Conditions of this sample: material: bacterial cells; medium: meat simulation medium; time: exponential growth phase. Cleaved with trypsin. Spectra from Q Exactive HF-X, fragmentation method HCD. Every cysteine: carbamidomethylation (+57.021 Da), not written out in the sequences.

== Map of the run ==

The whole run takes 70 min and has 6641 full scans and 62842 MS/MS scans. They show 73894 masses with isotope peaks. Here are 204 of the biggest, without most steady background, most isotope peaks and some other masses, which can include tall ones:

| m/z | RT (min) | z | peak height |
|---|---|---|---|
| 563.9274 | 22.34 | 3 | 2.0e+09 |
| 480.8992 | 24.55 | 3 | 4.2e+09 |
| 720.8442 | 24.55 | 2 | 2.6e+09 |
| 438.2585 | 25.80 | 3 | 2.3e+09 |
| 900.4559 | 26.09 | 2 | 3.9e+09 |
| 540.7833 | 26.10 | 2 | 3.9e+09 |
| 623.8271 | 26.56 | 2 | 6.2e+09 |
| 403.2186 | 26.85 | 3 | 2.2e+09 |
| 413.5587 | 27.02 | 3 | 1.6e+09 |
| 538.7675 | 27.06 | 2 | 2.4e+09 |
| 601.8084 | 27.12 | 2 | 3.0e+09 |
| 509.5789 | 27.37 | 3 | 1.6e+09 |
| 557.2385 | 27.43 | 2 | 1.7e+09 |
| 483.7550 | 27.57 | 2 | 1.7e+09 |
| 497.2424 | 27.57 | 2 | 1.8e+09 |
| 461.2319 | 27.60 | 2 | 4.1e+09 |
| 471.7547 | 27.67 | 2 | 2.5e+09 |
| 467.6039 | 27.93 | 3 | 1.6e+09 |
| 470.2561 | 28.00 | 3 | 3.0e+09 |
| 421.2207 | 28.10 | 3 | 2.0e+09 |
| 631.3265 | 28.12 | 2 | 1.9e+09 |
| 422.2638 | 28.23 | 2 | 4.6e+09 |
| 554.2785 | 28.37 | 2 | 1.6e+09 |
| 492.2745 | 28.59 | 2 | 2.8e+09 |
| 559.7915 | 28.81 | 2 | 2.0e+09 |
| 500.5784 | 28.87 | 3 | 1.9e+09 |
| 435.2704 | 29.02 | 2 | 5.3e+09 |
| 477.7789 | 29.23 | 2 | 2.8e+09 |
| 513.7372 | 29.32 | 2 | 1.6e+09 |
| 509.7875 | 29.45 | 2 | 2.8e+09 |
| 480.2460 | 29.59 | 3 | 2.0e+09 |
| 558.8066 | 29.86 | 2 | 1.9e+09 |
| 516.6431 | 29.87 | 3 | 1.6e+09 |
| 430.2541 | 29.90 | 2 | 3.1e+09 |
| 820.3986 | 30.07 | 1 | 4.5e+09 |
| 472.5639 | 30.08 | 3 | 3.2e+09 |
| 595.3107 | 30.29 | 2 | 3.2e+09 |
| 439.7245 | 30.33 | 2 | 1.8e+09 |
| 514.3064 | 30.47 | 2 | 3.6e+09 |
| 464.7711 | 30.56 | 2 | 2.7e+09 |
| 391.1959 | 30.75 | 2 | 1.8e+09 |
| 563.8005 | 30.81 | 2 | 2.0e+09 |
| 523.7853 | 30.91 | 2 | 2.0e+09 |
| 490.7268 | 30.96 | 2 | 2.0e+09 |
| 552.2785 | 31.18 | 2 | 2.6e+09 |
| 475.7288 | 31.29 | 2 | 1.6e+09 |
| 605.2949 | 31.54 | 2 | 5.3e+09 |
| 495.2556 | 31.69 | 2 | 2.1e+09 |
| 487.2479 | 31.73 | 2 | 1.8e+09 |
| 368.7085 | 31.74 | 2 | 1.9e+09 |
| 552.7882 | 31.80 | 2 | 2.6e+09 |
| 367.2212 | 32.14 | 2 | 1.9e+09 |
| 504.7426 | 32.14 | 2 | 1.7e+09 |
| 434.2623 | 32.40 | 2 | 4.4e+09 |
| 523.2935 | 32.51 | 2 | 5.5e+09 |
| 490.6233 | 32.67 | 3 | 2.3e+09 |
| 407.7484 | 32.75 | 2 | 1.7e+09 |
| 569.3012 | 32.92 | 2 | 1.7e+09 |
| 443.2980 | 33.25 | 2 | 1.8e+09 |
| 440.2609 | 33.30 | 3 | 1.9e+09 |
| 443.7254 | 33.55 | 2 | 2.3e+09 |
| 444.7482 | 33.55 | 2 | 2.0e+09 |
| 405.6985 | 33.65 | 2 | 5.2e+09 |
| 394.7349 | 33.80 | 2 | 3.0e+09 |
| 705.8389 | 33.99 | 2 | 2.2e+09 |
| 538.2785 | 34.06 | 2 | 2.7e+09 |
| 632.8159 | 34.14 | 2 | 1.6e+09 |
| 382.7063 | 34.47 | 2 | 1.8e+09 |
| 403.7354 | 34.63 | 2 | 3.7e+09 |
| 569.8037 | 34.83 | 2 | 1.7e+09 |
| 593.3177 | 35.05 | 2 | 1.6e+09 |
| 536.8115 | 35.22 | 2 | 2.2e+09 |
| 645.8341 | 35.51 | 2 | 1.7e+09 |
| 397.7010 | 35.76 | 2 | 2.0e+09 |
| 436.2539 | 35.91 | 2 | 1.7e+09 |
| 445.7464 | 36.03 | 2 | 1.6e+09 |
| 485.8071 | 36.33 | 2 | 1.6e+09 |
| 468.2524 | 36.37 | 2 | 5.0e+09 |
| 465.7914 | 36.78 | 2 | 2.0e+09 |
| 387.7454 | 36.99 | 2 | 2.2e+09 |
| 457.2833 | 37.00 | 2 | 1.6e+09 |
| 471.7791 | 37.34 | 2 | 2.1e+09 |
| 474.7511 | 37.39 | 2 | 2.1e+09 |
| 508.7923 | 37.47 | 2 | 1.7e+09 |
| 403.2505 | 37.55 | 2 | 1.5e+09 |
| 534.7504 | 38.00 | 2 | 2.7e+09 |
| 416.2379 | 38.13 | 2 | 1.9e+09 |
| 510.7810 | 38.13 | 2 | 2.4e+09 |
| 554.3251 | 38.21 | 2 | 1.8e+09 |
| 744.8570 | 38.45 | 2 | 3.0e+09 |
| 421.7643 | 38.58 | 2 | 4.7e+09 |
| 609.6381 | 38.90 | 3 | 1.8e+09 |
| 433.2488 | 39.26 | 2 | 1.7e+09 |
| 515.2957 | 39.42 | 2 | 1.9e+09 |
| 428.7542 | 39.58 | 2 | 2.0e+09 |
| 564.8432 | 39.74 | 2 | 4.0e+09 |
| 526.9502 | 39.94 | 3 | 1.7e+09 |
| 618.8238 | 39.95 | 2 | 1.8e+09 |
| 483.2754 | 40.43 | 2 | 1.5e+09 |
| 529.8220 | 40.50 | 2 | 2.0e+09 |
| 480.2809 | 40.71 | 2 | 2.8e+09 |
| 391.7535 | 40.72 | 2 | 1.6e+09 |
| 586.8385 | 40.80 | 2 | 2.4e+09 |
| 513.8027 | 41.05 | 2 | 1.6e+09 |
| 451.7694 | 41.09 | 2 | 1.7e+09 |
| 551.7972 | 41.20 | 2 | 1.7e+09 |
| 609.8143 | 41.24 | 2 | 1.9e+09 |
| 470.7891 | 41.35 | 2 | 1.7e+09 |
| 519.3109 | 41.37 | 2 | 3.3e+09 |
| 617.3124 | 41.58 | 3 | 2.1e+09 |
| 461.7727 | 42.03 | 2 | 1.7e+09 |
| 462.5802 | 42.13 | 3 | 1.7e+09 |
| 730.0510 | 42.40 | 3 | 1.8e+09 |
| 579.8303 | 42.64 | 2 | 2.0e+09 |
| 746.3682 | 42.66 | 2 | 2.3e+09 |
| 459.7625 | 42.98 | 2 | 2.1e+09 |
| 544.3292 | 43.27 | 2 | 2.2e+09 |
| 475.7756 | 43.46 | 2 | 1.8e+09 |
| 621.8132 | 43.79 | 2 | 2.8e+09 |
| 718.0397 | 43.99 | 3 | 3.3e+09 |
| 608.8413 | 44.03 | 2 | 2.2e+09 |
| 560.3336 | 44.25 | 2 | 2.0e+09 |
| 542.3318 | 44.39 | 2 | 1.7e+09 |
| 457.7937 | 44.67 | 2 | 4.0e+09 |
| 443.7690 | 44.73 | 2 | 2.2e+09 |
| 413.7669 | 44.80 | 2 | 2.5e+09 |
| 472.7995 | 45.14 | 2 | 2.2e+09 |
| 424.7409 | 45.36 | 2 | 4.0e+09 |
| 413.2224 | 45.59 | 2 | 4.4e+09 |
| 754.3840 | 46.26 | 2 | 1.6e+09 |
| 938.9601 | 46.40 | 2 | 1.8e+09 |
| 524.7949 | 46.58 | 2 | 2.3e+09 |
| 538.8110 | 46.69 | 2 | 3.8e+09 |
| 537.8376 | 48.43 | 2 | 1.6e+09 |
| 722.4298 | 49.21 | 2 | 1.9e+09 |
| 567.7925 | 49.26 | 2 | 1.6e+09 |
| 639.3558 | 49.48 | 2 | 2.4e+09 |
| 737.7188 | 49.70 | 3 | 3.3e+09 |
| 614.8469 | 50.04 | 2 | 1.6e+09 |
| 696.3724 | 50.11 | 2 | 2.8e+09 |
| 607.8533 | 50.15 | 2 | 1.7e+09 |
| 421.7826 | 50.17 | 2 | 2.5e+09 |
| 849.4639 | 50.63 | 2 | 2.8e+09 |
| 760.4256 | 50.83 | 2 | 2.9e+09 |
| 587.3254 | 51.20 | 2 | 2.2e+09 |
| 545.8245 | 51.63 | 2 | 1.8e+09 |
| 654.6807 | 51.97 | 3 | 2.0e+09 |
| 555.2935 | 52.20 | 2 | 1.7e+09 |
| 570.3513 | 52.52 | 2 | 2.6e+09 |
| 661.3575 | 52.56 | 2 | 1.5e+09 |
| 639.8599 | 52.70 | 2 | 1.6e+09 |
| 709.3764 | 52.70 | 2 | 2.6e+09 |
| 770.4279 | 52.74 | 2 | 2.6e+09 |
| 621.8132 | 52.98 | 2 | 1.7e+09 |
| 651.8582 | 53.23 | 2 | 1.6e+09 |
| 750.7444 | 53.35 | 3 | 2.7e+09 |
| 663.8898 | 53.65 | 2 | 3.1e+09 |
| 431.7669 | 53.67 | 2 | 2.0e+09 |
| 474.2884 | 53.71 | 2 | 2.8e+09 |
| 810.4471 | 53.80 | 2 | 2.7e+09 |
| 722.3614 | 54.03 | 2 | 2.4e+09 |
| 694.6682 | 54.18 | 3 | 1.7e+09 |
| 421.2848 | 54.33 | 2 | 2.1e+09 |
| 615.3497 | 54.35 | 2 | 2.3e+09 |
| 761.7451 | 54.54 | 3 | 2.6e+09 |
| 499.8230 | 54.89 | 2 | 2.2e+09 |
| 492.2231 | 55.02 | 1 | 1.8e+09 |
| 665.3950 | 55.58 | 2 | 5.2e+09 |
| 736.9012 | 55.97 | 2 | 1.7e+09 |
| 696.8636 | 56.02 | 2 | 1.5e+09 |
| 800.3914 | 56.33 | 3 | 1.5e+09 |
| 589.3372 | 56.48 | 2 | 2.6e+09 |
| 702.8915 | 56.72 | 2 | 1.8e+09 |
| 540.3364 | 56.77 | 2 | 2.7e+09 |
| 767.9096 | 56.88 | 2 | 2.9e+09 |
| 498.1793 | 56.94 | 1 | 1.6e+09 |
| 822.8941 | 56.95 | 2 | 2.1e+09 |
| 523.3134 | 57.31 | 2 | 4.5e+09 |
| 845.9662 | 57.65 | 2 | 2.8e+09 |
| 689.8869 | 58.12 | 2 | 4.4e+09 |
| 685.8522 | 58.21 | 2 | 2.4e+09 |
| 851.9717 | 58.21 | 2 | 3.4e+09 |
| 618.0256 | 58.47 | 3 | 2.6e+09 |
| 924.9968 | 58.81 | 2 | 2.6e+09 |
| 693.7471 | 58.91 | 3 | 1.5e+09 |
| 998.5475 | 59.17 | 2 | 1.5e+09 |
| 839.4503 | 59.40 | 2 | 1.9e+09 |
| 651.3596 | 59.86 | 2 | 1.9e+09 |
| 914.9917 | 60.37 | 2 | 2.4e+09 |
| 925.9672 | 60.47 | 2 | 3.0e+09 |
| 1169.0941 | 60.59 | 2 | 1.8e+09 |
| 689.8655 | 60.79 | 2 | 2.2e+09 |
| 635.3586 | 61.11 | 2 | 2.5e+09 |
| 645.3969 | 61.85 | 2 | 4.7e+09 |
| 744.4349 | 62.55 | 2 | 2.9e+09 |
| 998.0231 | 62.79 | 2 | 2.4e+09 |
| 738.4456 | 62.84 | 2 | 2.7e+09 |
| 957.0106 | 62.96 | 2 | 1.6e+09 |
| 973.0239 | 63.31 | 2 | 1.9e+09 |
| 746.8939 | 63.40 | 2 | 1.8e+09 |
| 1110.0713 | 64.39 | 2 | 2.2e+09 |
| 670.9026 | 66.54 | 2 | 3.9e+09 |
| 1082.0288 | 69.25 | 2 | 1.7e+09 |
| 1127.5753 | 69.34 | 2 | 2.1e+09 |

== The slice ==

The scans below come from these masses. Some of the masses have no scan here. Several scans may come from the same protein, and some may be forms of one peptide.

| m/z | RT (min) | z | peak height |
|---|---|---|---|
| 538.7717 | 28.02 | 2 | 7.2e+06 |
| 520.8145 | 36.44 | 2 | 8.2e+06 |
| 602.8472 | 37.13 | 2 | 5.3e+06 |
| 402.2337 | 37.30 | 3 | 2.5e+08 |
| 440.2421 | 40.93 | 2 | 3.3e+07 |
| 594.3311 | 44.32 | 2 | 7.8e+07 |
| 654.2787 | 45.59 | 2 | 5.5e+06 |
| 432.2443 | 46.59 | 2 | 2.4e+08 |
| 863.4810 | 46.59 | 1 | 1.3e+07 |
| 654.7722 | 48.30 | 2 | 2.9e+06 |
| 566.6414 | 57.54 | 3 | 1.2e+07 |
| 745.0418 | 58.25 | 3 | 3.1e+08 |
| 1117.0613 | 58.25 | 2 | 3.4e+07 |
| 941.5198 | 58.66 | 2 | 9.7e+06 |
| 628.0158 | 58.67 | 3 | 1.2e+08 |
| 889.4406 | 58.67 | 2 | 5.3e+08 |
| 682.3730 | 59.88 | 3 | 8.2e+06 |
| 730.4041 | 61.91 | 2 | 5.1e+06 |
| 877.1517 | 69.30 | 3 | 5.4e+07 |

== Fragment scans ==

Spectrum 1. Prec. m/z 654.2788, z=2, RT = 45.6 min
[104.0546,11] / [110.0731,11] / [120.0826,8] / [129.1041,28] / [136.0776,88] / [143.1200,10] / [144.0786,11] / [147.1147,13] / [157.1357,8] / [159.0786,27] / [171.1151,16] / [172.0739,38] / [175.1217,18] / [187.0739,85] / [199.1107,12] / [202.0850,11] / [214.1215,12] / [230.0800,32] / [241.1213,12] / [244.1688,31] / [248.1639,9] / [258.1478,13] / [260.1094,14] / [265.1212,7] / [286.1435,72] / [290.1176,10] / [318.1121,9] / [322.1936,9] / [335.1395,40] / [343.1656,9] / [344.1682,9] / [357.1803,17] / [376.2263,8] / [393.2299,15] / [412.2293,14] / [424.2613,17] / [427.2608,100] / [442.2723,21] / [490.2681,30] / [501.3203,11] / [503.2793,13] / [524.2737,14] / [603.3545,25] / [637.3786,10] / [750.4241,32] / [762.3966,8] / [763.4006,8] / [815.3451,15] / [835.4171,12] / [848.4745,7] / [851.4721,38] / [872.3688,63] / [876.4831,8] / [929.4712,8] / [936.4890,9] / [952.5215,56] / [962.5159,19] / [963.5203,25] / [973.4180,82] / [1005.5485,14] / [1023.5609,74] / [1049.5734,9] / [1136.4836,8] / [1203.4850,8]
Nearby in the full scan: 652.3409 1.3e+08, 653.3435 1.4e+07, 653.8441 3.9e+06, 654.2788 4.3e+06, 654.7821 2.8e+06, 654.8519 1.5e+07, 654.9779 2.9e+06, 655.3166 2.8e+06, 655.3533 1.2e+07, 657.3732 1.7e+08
Explained peaks: [(104.0546, "immonium M"), (120.0826, "immonium F"), (136.0776, "immonium Y"), (144.0786, "a2"), (172.0739, "b2"), (175.1217, "y1"), (318.1121, "b3-NH3"), (322.1936, "y2"), (335.1395, "b3"), (393.2299, "y3"), (524.2737, "y4"), (815.3451, "y6"), (872.3688, "y7"), (973.4180, "y8"), (1136.4836, "y9")]
Top candidate: NGYTGCMMAFR, probability 0.99
Protein: Glycosyltransferase family 2 protein (MX635_07970, A0AAW8RA42)
Further peaks fit a co-eluting peptide: DAVATTFLNQTK (2+, m/z 654.85): y1 147.1147, b2 187.0739, y2 248.1639, b3 286.1435, b4 357.1803, y3 376.2263, y4 490.2681, y5 603.3545, y6 750.4241, y7 851.4721, y8 952.5215, y9 1023.5609

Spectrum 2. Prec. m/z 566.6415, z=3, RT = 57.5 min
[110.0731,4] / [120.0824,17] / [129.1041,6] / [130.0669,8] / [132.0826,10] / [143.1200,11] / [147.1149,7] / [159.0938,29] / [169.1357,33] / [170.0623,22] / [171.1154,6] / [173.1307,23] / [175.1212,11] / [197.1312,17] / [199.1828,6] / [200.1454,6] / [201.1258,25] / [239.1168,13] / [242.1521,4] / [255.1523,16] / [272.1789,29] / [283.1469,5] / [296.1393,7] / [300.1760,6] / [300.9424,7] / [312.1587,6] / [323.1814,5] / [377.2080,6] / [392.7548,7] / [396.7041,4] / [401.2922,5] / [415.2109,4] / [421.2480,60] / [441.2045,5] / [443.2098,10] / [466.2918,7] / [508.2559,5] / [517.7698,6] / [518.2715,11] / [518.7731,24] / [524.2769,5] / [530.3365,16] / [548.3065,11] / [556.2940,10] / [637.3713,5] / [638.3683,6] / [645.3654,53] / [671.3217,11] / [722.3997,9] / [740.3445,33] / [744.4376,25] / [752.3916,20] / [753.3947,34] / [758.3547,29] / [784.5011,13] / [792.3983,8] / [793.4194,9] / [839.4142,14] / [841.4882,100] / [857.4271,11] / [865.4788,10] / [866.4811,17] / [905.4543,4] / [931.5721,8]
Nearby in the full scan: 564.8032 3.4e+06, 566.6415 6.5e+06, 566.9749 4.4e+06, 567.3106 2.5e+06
Explained peaks: [(110.0731, "immonium H"), (120.0824, "immonium F"), (169.1357, "internal-VP-CO"), (175.1212, "y1"), (197.1312, "internal-VP"), (239.1168, "b2"), (296.1393, "b3"), (312.1587, "internal-PVD"), (401.2922, "y3"), (415.2109, "a4"), (421.2480, "y7²⁺"), (441.2045, "internal-PVDE"), (443.2098, "b4"), (518.2715, "b10-H2O²⁺"), (530.3365, "y4"), (556.2940, "b5"), (645.3654, "y5"), (671.3217, "b6"), (740.3445, "b7-H2O"), (744.4376, "y6"), (753.3947, "b14-H2O²⁺"), (758.3547, "b7"), (839.4142, "b8-H2O"), (841.4882, "y7"), (857.4271, "b8")]
Top candidate: THGFLDSVPVDEILR, probability 0.99
Protein: ATP synthase subunit alpha (atpA, A0AAW9K0G7)

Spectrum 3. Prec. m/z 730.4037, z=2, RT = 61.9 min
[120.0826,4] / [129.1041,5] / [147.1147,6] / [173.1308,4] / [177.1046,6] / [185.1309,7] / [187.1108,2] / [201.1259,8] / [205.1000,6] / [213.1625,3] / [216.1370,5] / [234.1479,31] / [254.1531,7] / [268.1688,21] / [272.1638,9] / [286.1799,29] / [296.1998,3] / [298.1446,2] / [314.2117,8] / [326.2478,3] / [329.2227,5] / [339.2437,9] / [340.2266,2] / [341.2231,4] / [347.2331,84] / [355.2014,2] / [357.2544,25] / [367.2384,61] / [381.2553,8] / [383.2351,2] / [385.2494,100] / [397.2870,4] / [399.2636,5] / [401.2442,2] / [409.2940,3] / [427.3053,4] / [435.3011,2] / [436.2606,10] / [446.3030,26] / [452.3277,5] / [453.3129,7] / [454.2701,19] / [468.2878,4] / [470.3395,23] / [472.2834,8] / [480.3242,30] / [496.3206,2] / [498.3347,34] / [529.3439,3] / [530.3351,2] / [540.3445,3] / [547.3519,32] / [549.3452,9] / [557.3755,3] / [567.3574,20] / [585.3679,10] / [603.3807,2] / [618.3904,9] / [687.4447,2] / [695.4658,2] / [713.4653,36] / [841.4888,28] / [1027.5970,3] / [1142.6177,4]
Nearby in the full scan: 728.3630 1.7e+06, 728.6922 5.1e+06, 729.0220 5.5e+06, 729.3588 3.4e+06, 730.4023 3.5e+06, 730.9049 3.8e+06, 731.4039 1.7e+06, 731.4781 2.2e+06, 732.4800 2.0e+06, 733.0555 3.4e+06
Compared with scan 2, this peptide measures about 238.11 Da lighter. Shared peaks include that scan's y4 and y7. Shifted by that mass: scan 2's b4 to 205.1000 (b2 here).
Explained peaks: [(120.0826, "immonium F"), (177.1046, "a2"), (205.1000, "b2"), (530.3351, "y4"), (841.4888, "y7"), (1027.5970, "y9"), (1142.6177, "y10")]
Top candidate: GFLDSVPVDEILR, probability 0.50 or none of these, probability 0.50
Protein: ATP synthase subunit alpha (atpA, A0AAW9K0G7), if the peptide is right

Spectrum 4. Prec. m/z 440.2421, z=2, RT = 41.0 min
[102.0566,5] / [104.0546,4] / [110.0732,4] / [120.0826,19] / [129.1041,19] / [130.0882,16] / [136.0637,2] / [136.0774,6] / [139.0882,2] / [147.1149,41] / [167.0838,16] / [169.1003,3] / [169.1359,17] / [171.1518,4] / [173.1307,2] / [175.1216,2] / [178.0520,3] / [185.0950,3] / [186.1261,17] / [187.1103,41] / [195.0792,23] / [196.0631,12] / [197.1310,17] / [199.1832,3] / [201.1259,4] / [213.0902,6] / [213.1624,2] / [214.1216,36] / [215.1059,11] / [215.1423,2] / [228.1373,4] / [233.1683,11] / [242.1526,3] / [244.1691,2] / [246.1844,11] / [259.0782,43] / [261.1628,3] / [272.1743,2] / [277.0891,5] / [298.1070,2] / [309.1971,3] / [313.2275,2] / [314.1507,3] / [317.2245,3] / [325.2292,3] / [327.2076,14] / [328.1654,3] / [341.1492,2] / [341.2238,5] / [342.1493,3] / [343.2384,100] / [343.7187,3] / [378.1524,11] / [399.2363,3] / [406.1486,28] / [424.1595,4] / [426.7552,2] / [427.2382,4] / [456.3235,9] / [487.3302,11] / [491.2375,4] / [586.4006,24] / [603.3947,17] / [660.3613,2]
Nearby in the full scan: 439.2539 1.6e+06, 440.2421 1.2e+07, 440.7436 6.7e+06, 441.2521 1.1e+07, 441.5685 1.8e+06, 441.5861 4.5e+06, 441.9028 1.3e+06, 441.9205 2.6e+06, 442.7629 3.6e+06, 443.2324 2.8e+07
Explained peaks: [(102.0566, "a1"), (104.0546, "immonium M"), (120.0826, "immonium F"), (129.1041, "y1-H2O"), (130.0882, "y1-NH3"), (147.1149, "y1"), (169.1359, "internal-PV-CO"), (197.1310, "internal-PV"), (213.0902, "b2-CH4SO"), (233.1683, "internal-FI-CO"), (246.1844, "y2"), (259.0782, "b2-H2O"), (261.1628, "internal-FI"), (277.0891, "b2"), (325.2292, "y3-H2O"), (343.2384, "y3"), (406.1486, "b3-H2O"), (424.1595, "b3"), (456.3235, "y4"), (603.3947, "y5")]
Top candidate: EM[+15.9949]FIPVK, probability 0.99
Protein: ATP synthase subunit alpha (atpA, A0AAW9K0G7)

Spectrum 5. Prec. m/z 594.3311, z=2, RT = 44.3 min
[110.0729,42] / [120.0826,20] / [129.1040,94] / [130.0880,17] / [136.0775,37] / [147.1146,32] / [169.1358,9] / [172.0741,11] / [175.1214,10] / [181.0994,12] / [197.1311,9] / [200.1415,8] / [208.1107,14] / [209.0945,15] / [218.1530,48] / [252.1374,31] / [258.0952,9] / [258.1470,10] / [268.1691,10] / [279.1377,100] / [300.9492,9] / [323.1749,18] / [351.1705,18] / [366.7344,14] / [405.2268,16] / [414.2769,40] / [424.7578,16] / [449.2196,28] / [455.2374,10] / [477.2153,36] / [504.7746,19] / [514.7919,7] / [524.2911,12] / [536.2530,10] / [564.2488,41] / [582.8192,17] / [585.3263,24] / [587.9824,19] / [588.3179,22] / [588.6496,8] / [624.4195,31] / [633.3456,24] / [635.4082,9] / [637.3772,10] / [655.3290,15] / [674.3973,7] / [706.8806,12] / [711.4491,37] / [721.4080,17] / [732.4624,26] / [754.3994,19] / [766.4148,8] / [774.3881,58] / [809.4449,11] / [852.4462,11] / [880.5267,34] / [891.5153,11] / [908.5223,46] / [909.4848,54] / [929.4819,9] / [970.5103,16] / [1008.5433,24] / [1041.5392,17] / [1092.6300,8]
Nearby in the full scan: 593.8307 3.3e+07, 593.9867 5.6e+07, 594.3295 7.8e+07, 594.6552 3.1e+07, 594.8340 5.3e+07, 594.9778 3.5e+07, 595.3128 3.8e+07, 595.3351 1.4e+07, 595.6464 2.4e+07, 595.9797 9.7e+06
Explained peaks: [(110.0729, "immonium H"), (129.1040, "y1-H2O"), (130.0880, "y1-NH3"), (147.1146, "y1"), (200.1415, "y2-H2O"), (218.1530, "y2"), (268.1691, "internal-PVA"), (414.2769, "y4"), (424.7578, "y8²⁺"), (449.2196, "a4"), (477.2153, "b4"), (536.2530, "a5"), (564.2488, "b5"), (585.3263, "precursor-H2O²⁺"), (624.4195, "y6"), (711.4491, "y7"), (774.3881, "b7"), (970.5103, "b9")]
Top candidate: [-17.0265]-QDLHSPLPVAK, probability 0.99
Protein: ATP synthase subunit alpha (atpA, A0AAW9K0G7)

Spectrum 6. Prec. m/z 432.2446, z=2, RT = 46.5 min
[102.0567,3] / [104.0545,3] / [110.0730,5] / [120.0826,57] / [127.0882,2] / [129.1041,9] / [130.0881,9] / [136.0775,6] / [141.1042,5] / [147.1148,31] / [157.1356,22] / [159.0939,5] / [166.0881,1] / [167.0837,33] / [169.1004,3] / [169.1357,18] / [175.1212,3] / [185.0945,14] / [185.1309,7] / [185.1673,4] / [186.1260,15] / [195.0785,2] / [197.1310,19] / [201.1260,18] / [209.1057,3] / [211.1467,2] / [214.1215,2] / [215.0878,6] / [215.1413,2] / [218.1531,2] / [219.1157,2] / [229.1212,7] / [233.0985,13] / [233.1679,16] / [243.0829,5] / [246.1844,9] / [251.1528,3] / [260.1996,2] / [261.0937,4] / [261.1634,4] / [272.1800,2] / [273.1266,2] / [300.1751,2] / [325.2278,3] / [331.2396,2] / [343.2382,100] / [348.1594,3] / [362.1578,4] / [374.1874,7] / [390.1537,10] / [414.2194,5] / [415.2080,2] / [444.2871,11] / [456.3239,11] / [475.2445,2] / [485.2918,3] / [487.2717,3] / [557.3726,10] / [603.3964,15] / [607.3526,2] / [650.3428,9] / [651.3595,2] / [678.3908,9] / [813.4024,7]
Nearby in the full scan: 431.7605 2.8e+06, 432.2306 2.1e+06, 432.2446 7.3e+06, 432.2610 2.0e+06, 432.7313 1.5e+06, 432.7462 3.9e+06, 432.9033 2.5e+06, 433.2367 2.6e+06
Compared with scan 4, this peptide measures about 16.00 Da lighter. Shared peaks include scan 4's y1, y2, y3, y4 and y5. Shifted by that mass: that scan's b2 to 261.0937.
Explained peaks: [(102.0567, "a1"), (104.0545, "immonium M"), (120.0826, "immonium F"), (129.1041, "y1-H2O"), (130.0881, "y1-NH3"), (147.1148, "y1"), (169.1357, "internal-PV-CO"), (197.1310, "internal-PV"), (211.1467, "internal-IP"), (233.0985, "a2"), (233.1679, "internal-FI-CO"), (243.0829, "b2-H2O"), (246.1844, "y2"), (261.0937, "b2"), (261.1634, "internal-FI"), (325.2278, "y3-H2O"), (343.2382, "y3"), (390.1537, "b3-H2O"), (456.3239, "y4"), (603.3964, "y5")]
Top candidate: EMFIPVK, probability 0.99
Protein: ATP synthase subunit alpha (atpA, A0AAW9K0G7)

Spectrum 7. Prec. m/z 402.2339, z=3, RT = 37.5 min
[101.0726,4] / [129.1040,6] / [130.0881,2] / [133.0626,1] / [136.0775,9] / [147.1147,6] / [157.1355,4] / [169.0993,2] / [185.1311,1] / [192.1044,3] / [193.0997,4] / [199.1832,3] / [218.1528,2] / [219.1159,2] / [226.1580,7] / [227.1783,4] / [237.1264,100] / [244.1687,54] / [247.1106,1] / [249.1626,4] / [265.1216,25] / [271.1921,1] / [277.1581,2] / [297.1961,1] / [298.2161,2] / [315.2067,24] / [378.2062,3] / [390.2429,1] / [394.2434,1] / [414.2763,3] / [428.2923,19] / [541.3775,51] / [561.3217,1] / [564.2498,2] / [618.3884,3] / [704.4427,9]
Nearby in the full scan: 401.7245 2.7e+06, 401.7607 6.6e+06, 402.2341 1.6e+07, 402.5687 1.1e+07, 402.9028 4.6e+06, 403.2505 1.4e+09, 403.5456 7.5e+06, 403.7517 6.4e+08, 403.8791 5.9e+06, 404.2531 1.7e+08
Against scan 5, the neutral mass is about 17.03 Da heavier. Recurring here: that scan's y1, y2 and y4.
Explained peaks: [(101.0726, "a1"), (130.0881, "y1-NH3"), (147.1147, "y1"), (218.1528, "y2"), (414.2763, "y4"), (564.2498, "b5-NH3")]
Top candidate: QDLHSPLPVAK, probability 0.90
Protein: ATP synthase subunit alpha (atpA, A0AAW9K0G7)

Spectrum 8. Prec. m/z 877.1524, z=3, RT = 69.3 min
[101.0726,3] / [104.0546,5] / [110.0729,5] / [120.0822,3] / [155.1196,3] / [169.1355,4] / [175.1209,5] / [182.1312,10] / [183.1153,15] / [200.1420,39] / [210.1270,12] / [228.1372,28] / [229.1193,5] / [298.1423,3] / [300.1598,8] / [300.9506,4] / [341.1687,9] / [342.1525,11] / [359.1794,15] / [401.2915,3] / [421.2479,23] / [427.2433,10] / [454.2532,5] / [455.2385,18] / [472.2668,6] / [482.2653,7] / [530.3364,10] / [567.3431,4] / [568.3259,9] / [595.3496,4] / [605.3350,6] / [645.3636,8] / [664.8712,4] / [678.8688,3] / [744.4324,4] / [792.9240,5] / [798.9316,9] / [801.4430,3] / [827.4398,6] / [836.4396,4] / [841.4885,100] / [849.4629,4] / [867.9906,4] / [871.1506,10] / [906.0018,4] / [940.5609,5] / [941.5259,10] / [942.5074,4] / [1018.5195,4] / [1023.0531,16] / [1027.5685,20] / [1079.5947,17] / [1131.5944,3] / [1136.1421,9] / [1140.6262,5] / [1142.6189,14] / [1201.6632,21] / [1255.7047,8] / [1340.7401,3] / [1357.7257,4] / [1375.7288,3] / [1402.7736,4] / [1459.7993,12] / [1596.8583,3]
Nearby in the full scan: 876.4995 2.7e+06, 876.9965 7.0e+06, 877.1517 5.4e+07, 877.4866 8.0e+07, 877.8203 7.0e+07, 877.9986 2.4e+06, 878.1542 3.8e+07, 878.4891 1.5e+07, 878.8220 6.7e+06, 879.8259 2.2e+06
Relative to scan 2, this peptide measures about 931.53 Da heavier. The peaks in common include scan 2's y1, y3, y4, y5, y6, y7 and y7²⁺.
Explained peaks: [(101.0726, "a1"), (104.0546, "immonium M"), (110.0729, "immonium H"), (120.0822, "immonium F"), (175.1209, "y1"), (200.1420, "a2"), (210.1270, "b2-H2O"), (228.1372, "b2"), (229.1193, "internal-LD"), (341.1687, "b3-H2O"), (342.1525, "b3-NH3"), (359.1794, "b3"), (401.2915, "y3"), (421.2479, "y7²⁺"), (454.2532, "b4-H2O"), (455.2385, "b4-NH3"), (472.2668, "b4"), (530.3364, "y4"), (567.3431, "b5-H2O"), (568.3259, "b5-NH3"), (605.3350, "b11-H2O²⁺"), (645.3636, "y5"), (678.8688, "b12-H2O²⁺"), (744.4324, "y6"), (792.9240, "b14-H2O²⁺"), (798.9316, "y14²⁺"), (801.4430, "b7-H2O"), (836.4396, "b15-H2O²⁺"), (841.4885, "y7"), (849.4629, "y15²⁺"), (871.1506, "precursor-H2O³⁺"), (906.0018, "y16²⁺"), (940.5609, "y8"), (941.5259, "y17²⁺"), (1023.0531, "y18²⁺"), (1079.5947, "y19²⁺"), (1136.1421, "y20²⁺"), (1142.6189, "y10"), (1201.6632, "y21²⁺"), (1255.7047, "y11"), (1357.7257, "b12-NH3"), (1402.7736, "y12"), (1459.7993, "y13"), (1596.8583, "y14")]
Top candidate: QVMILYALTHGFLDSVPVDEILR, probability 0.99
Protein: ATP synthase subunit alpha (atpA, A0AAW9K0G7)

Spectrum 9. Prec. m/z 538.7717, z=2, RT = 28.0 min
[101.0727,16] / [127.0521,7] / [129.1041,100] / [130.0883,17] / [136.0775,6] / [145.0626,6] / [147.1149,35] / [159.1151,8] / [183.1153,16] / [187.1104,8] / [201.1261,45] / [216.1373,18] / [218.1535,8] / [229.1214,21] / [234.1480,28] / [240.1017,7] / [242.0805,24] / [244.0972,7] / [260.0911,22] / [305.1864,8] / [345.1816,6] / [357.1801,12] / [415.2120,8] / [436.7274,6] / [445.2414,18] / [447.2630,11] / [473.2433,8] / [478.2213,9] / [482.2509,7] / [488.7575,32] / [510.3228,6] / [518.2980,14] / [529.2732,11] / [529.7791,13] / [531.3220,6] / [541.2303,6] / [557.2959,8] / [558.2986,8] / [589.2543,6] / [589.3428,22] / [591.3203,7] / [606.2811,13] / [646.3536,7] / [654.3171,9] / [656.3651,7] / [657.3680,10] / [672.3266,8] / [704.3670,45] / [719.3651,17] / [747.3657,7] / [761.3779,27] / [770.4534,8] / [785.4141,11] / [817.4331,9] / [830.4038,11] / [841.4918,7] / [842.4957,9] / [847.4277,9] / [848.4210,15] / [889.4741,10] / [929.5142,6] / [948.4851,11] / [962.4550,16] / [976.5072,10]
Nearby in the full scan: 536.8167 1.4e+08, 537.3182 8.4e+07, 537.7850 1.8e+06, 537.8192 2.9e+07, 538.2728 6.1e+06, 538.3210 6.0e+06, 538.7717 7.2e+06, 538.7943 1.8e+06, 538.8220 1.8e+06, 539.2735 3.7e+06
Explained peaks: [(101.0727, "immonium Q"), (127.0521, "b2-H2O"), (129.1041, "y1-H2O"), (130.0883, "y1-NH3"), (145.0626, "b2"), (147.1149, "y1"), (201.1261, "y2-NH3"), (218.1535, "y2"), (242.0805, "b3-H2O"), (260.0911, "b3"), (447.2630, "y4"), (518.2980, "y5"), (541.2303, "b6-H2O"), (589.3428, "y6"), (704.3670, "y7")]
Top candidate: GSDLDAATQAK, probability 0.98
Protein: ATP synthase subunit alpha (atpA, A0AAW9K0G7)
Further peaks fit a co-eluting peptide: LDQLQEDSK (2+, m/z 538.27): b2 229.1214, y2 234.1480, b3 357.1801, y4 478.2213, y5 606.2811, y6 719.3651, y7 847.4277, y8 962.4550

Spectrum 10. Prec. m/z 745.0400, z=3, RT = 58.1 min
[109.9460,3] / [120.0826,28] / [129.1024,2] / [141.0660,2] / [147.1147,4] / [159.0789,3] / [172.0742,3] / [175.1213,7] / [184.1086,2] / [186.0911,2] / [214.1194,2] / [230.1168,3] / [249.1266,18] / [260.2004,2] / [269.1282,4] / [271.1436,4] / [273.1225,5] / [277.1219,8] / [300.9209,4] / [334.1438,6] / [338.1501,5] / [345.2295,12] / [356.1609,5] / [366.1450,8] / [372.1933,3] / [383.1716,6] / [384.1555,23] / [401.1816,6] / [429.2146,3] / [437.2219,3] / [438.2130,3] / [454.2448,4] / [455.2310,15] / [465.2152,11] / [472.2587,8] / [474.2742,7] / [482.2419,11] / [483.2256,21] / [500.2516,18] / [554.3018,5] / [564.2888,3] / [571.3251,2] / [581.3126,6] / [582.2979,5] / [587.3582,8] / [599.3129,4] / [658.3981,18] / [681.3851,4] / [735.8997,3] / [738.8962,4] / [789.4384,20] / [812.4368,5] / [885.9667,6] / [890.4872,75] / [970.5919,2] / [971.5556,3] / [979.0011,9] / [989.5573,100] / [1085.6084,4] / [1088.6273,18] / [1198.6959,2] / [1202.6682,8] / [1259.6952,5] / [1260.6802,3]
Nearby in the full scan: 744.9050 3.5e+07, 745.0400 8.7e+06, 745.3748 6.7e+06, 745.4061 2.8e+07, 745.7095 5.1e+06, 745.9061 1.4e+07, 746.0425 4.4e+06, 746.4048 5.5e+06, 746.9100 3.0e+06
Explained peaks: [(120.0826, "immonium F"), (129.1024, "y1-H2O"), (147.1147, "y1"), (249.1266, "a2"), (260.2004, "y2"), (277.1219, "b2"), (334.1438, "b3"), (681.3851, "y11²⁺"), (738.8962, "y12²⁺"), (812.4368, "y13²⁺"), (885.9667, "y14²⁺"), (979.0011, "y16²⁺"), (1085.6084, "y9"), (1198.6959, "y10")]
Top candidate: FEGEFFDYLDSQRPEILK, probability 0.99
Protein: ATP synthase subunit alpha (atpA, A0AAW9K0G7)

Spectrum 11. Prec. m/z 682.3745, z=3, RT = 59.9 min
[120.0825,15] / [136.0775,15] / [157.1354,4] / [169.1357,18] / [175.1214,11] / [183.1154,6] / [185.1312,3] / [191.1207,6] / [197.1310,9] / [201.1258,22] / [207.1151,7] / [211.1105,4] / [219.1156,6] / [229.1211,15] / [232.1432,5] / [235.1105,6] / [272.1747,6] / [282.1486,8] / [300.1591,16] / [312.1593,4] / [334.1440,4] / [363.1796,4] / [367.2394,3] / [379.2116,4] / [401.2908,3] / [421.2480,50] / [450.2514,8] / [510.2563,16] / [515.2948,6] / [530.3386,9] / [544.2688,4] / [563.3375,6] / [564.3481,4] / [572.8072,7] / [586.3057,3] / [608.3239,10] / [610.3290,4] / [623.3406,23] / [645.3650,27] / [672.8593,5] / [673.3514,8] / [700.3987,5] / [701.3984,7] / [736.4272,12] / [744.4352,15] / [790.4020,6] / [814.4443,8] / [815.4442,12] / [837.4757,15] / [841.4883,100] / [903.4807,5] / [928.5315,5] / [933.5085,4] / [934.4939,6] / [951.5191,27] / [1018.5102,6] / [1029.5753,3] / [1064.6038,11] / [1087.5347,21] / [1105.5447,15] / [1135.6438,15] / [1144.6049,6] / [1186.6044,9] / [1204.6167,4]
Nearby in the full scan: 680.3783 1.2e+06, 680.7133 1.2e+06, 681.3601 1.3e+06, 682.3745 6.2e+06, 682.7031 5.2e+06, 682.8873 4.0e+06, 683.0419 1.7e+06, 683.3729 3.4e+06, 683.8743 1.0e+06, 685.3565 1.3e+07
Relative to scan 2, this peptide measures about 347.20 Da heavier. The peaks in common include scan 2's y1, y3, y4, y5, y6, y7 and y7²⁺. Shifted by that mass: scan 2's b2 to 586.3057 (b5 here), b4 to 790.4020 (b7 here), b5 to 903.4807 (b8 here), b6 to 1018.5102 (b9 here), b7 to 1105.5447 (b10 here).
Explained peaks: [(120.0825, "immonium F"), (136.0775, "immonium Y"), (157.1354, "internal-AL-CO"), (169.1357, "internal-VP-CO"), (175.1214, "y1"), (185.1312, "internal-AL"), (197.1310, "internal-VP"), (201.1258, "internal-LD-CO"), (207.1151, "a2"), (229.1211, "internal-LD"), (235.1105, "b2"), (312.1593, "internal-PVD"), (401.2908, "y3"), (421.2480, "y7²⁺"), (530.3386, "y4"), (544.2688, "b10-H2O²⁺"), (586.3057, "b5"), (645.3650, "y5"), (744.4352, "y6"), (790.4020, "b7"), (841.4883, "y7"), (903.4807, "b8"), (1018.5102, "b9"), (1087.5347, "b10-H2O"), (1105.5447, "b10"), (1186.6044, "b11-H2O"), (1204.6167, "b11")]
Top candidate: YALTHGFLDSVPVDEILR, probability 0.99
Protein: ATP synthase subunit alpha (atpA, A0AAW9K0G7)

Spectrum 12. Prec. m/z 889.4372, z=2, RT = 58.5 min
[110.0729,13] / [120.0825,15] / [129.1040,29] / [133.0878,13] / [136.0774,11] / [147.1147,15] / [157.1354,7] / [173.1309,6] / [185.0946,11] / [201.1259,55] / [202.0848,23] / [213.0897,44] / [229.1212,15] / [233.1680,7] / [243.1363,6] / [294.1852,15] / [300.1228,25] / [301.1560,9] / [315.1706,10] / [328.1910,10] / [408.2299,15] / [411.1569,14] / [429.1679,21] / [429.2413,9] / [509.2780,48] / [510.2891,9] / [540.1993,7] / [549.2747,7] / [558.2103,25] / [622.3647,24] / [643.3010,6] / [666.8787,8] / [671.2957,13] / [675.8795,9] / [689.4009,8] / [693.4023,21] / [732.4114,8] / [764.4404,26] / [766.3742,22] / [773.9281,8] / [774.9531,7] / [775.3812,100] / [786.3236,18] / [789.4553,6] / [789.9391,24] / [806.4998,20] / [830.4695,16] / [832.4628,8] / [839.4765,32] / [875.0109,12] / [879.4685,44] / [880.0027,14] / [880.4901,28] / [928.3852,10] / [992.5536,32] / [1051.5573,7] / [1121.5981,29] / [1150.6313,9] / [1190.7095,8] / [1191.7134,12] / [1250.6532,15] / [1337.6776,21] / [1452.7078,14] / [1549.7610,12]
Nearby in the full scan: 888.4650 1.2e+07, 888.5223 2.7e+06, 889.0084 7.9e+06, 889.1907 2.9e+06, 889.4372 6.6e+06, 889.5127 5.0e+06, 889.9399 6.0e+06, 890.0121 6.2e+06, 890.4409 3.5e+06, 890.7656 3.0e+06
Explained peaks: [(120.0825, "immonium F"), (129.1040, "y1-H2O"), (147.1147, "y1"), (185.0946, "internal-PD-CO"), (201.1259, "a2"), (213.0897, "internal-PD"), (229.1212, "b2"), (243.1363, "internal-EL"), (294.1852, "y2"), (300.1228, "internal-PDS"), (408.2299, "y3"), (429.1679, "internal-PDSE"), (509.2780, "y4"), (558.2103, "internal-PDSEE"), (622.3647, "y5"), (671.2957, "internal-PDSEEL"), (693.4023, "y6"), (764.4404, "y7"), (766.3742, "y14-H2O²⁺"), (775.3812, "y14²⁺"), (786.3236, "b7"), (879.4685, "y8"), (992.5536, "y9"), (1121.5981, "y10"), (1250.6532, "y11"), (1337.6776, "y12"), (1452.7078, "y13"), (1549.7610, "y14")]
Top candidate: DLPDSEELDAAITNFK, probability 0.99
Protein: ATP synthase subunit alpha (atpA, A0AAW9K0G7)

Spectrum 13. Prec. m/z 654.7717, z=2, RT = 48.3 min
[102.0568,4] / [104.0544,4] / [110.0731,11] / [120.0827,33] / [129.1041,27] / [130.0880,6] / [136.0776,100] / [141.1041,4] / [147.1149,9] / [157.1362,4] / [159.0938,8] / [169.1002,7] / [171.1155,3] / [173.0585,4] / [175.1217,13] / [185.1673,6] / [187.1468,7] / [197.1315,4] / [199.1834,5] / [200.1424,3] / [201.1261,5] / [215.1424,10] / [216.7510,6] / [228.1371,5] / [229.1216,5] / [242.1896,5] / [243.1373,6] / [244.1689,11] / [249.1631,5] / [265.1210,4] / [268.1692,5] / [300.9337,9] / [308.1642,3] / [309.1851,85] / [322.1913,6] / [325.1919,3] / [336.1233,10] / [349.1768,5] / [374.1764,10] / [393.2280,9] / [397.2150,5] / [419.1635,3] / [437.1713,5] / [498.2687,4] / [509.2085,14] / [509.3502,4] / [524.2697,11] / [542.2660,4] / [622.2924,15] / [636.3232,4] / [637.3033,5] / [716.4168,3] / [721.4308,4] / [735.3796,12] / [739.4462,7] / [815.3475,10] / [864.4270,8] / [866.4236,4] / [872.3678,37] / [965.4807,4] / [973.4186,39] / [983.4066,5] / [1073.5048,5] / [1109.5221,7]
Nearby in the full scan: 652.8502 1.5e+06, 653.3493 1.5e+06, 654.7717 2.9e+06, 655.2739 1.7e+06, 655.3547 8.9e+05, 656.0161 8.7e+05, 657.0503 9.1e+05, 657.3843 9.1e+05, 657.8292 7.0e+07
Against scan 1, the neutral mass is about 0.99 Da heavier. The peaks in common include scan 1's y1, y2, y3, y4, y6, y7 and y8. Shifted by that mass: that scan's b2 to 173.0585, b3 to 336.1233.
Explained peaks: [(104.0544, "immonium M"), (120.0827, "immonium F"), (136.0776, "immonium Y"), (173.0585, "b2"), (175.1217, "y1"), (265.1210, "internal-YT"), (322.1913, "y2"), (336.1233, "b3"), (393.2280, "y3"), (419.1635, "b4-H2O"), (437.1713, "b4"), (524.2697, "y4"), (815.3475, "y6"), (872.3678, "y7"), (973.4186, "y8")]
Top candidate: N[+0.9840]GYTGCMMAFR, probability 0.98
Protein: Glycosyltransferase family 2 protein (MX635_07970, A0AAW8RA42)

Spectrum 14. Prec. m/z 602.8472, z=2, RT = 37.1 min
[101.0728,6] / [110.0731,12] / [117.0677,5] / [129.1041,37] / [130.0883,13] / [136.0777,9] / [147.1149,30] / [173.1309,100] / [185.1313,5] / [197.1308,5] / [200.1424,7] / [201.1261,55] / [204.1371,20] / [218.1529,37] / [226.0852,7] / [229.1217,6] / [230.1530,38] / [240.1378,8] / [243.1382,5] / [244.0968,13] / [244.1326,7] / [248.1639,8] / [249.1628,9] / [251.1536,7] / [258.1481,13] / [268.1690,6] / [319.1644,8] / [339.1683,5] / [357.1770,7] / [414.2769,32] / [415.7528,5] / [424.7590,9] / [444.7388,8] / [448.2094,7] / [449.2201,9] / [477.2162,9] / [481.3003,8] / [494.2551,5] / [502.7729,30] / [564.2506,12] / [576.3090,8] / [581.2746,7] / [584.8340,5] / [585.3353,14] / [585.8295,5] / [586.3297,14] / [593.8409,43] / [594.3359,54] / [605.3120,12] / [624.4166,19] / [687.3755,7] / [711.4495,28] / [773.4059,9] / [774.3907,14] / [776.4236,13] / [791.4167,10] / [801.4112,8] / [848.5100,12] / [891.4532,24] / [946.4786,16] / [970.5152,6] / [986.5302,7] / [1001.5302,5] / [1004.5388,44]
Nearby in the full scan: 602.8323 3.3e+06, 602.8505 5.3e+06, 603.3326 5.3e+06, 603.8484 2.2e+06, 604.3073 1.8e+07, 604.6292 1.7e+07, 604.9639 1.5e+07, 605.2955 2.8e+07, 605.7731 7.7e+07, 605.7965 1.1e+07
Same neutral mass as scan 7, in a different charge state and at about the same time. Shared peaks include that scan's y1, y2 and y4.
Explained peaks: [(101.0728, "a1"), (110.0731, "immonium H"), (129.1041, "y1-H2O"), (130.0883, "y1-NH3"), (147.1149, "y1"), (197.1308, "internal-PV"), (200.1424, "y2-H2O"), (201.1261, "y2-NH3"), (218.1529, "y2"), (226.0852, "b2-H2O"), (229.1217, "internal-DL"), (244.0968, "b2"), (251.1536, "internal-LH"), (268.1690, "internal-PVA"), (339.1683, "b3-H2O"), (414.2769, "y4"), (415.7528, "y8-H2O²⁺"), (424.7590, "y8²⁺"), (444.7388, "b8²⁺"), (477.2162, "b4-NH3"), (481.3003, "y9²⁺"), (564.2506, "b5-NH3"), (581.2746, "b5"), (593.8409, "precursor-H2O²⁺"), (594.3359, "precursor-NH3²⁺"), (624.4166, "y6"), (711.4495, "y7"), (773.4059, "b7-H2O"), (774.3907, "b7-NH3"), (791.4167, "b7"), (848.5100, "y8"), (970.5152, "b9-NH3")]
Top candidate: QDLHSPLPVAK, probability 0.99
Protein: ATP synthase subunit alpha (atpA, A0AAW9K0G7)

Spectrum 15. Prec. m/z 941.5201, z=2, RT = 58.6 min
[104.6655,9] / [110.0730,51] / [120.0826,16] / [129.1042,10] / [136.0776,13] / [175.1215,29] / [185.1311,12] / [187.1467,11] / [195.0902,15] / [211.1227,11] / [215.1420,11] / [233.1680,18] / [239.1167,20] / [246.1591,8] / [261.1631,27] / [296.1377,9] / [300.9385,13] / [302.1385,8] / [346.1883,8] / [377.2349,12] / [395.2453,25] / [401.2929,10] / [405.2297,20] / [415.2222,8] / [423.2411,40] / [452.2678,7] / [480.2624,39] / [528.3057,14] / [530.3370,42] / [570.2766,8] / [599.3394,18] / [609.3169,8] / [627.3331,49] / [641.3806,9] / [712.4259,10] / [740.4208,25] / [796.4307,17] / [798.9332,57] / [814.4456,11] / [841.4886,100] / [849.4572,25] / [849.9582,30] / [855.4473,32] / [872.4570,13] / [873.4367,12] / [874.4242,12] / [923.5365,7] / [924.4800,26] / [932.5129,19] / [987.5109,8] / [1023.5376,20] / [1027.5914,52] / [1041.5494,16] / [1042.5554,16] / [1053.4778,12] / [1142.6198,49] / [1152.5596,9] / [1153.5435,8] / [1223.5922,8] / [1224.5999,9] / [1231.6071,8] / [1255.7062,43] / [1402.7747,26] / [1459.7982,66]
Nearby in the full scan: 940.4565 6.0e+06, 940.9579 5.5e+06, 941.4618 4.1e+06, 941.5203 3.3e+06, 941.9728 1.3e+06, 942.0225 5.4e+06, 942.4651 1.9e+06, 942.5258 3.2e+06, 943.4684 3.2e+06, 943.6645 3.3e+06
Relative to scan 11, the neutral mass is about 163.08 Da lighter. Recurring here: that scan's y1, y3, y4 and y7. Moved by the same mass: that scan's b7 to 627.3331 (b6 here), b8 to 740.4208 (b7 here), b9 to 855.4473 (b8 here), b11 to 1041.5494 (b10 here).
Explained peaks: [(110.0730, "immonium H"), (120.0826, "immonium F"), (175.1215, "y1"), (185.1311, "b2"), (187.1467, "internal-LT-CO"), (195.0902, "internal-HG"), (211.1227, "internal-TH-CO"), (215.1420, "internal-LT"), (233.1680, "internal-FL-CO"), (239.1167, "internal-TH"), (261.1631, "internal-FL"), (296.1377, "internal-THG"), (302.1385, "internal-DSV"), (395.2453, "a4"), (401.2929, "y3"), (405.2297, "b4-H2O"), (415.2222, "internal-LDSV"), (423.2411, "b4"), (452.2678, "a5"), (480.2624, "b5"), (530.3370, "y4"), (599.3394, "a6"), (609.3169, "b6-H2O"), (627.3331, "b6"), (712.4259, "a7"), (740.4208, "b7"), (798.9332, "y14²⁺"), (841.4886, "y7"), (849.4572, "y15²⁺"), (849.9582, "y15²⁺+i"), (855.4473, "b8"), (923.5365, "y8-NH3"), (932.5129, "precursor-H2O²⁺"), (1023.5376, "b10-H2O"), (1027.5914, "y9"), (1041.5494, "b10"), (1042.5554, "b10+i"), (1142.6198, "y10"), (1255.7062, "y11"), (1402.7747, "y12"), (1459.7982, "y13")]
Top candidate: ALTHGFLDSVPVDEILR, probability 0.99
Protein: ATP synthase subunit alpha (atpA, A0AAW9K0G7)

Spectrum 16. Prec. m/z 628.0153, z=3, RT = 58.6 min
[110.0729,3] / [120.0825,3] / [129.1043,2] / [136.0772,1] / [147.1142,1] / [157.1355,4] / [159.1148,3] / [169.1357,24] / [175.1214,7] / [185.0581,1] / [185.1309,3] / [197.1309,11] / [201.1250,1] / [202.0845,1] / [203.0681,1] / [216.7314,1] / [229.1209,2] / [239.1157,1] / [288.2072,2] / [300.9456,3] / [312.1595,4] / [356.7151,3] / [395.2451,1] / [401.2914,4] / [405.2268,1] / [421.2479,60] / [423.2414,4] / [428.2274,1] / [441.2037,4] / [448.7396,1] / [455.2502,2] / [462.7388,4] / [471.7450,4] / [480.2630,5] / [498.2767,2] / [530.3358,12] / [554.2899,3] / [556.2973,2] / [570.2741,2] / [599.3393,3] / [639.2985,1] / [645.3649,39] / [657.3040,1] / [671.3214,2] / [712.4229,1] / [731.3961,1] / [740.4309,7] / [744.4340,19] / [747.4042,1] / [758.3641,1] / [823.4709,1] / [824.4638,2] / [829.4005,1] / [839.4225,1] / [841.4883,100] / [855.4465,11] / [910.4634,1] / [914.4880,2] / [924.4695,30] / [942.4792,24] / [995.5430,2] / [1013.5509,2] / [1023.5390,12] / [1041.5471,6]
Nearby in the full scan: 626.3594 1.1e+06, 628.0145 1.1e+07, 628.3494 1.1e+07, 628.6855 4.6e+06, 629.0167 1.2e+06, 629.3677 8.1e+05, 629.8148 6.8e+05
The same neutral mass as scan 15, in a different charge state and at about the same time. The peaks in common include scan 15's b4, b5, b8, b10, y1, y3, y4 and y7.
Explained peaks: [(110.0729, "immonium H"), (120.0825, "immonium F"), (157.1355, "a2"), (169.1357, "internal-VP-CO"), (175.1214, "y1"), (185.0581, "internal-DS-H2O"), (185.1309, "b2"), (197.1309, "internal-VP"), (201.1250, "internal-LD-CO"), (203.0681, "internal-DS"), (229.1209, "internal-LD"), (239.1157, "internal-TH"), (288.2072, "y2"), (312.1595, "internal-PVD"), (395.2451, "a4"), (401.2914, "y3"), (405.2268, "b4-H2O"), (421.2479, "y7²⁺"), (423.2414, "b4"), (428.2274, "b8²⁺"), (441.2037, "internal-PVDE"), (462.7388, "b9-H2O²⁺"), (471.7450, "b9²⁺"), (480.2630, "b5"), (530.3358, "y4"), (554.2899, "internal-PVDEI"), (645.3649, "y5"), (744.4340, "y6"), (823.4709, "y7-H2O"), (824.4638, "y7-NH3"), (841.4883, "y7"), (855.4465, "b8"), (914.4880, "a9"), (924.4695, "b9-H2O"), (942.4792, "b9"), (1013.5509, "a10"), (1023.5390, "b10-H2O"), (1041.5471, "b10")]
Top candidate: ALTHGFLDSVPVDEILR, probability 0.99
Protein: ATP synthase subunit alpha (atpA, A0AAW9K0G7)

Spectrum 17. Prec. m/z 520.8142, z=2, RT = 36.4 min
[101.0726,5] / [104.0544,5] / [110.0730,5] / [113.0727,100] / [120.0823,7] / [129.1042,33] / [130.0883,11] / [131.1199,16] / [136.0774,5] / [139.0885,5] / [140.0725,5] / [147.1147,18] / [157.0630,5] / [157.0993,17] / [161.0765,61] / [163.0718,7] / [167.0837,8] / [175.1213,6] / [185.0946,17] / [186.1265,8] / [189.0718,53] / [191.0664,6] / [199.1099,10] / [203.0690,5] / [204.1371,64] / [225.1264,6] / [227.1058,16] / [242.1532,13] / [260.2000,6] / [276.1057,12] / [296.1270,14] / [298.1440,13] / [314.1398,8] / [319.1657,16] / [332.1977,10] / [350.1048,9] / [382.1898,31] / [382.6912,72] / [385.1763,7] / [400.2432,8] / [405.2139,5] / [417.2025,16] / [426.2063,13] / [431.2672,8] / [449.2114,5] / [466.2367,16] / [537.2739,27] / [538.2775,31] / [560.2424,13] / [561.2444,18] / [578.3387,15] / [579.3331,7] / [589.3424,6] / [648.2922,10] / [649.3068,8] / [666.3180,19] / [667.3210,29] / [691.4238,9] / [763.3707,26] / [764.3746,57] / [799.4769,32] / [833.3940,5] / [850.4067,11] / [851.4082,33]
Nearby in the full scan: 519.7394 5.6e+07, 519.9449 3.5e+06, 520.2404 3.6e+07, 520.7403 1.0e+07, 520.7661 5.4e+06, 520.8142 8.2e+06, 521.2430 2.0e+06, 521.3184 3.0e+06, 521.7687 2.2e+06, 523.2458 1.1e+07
Explained peaks: no ion series assigned
Top candidate: no confident match

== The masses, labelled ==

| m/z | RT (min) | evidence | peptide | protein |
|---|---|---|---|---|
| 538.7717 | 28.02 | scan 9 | GSDLDAATQAK | atpA |
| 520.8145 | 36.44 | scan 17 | unknown | - |
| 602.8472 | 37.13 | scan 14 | QDLHSPLPVAK | atpA |
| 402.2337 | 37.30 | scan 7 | QDLHSPLPVAK | atpA |
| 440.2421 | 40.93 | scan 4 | EM[+15.9949]FIPVK | atpA |
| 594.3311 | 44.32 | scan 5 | [-17.0265]-QDLHSPLPVAK | atpA |
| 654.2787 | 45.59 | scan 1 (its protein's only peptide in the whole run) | NGYTGCMMAFR | Glycosyltransferase family 2 protein (A0AAW8RA42) (rests on one peptide) |
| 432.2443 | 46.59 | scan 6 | EMFIPVK | atpA |
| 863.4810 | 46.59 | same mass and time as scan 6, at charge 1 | EMFIPVK | atpA |
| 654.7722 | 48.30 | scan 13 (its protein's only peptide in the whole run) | N[+0.9840]GYTGCMMAFR | Glycosyltransferase family 2 protein (A0AAW8RA42) (rests on one peptide) |
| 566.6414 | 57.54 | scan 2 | THGFLDSVPVDEILR | atpA |
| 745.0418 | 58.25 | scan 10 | FEGEFFDYLDSQRPEILK | atpA |
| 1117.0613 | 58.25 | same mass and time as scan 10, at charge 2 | FEGEFFDYLDSQRPEILK | atpA |
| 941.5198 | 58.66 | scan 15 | ALTHGFLDSVPVDEILR | atpA |
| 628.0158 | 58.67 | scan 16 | ALTHGFLDSVPVDEILR | atpA |
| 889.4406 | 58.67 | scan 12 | DLPDSEELDAAITNFK | atpA |
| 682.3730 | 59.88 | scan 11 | YALTHGFLDSVPVDEILR | atpA |
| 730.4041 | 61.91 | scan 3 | GFLDSVPVDEILR (uncertain) | atpA, if the peptide is right |
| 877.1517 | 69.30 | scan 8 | QVMILYALTHGFLDSVPVDEILR | atpA |

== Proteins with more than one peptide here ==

- Scans 2, 4, 5, 6, 7, 8, 9, 10, 11, 12, 14, 15 and 16: 9 peptides of ATP synthase subunit alpha (atpA, A0AAW9K0G7). These scans cover residues 399-409, 422-473 and 480-502 of its 505 residues. Scan 3 may belong here too.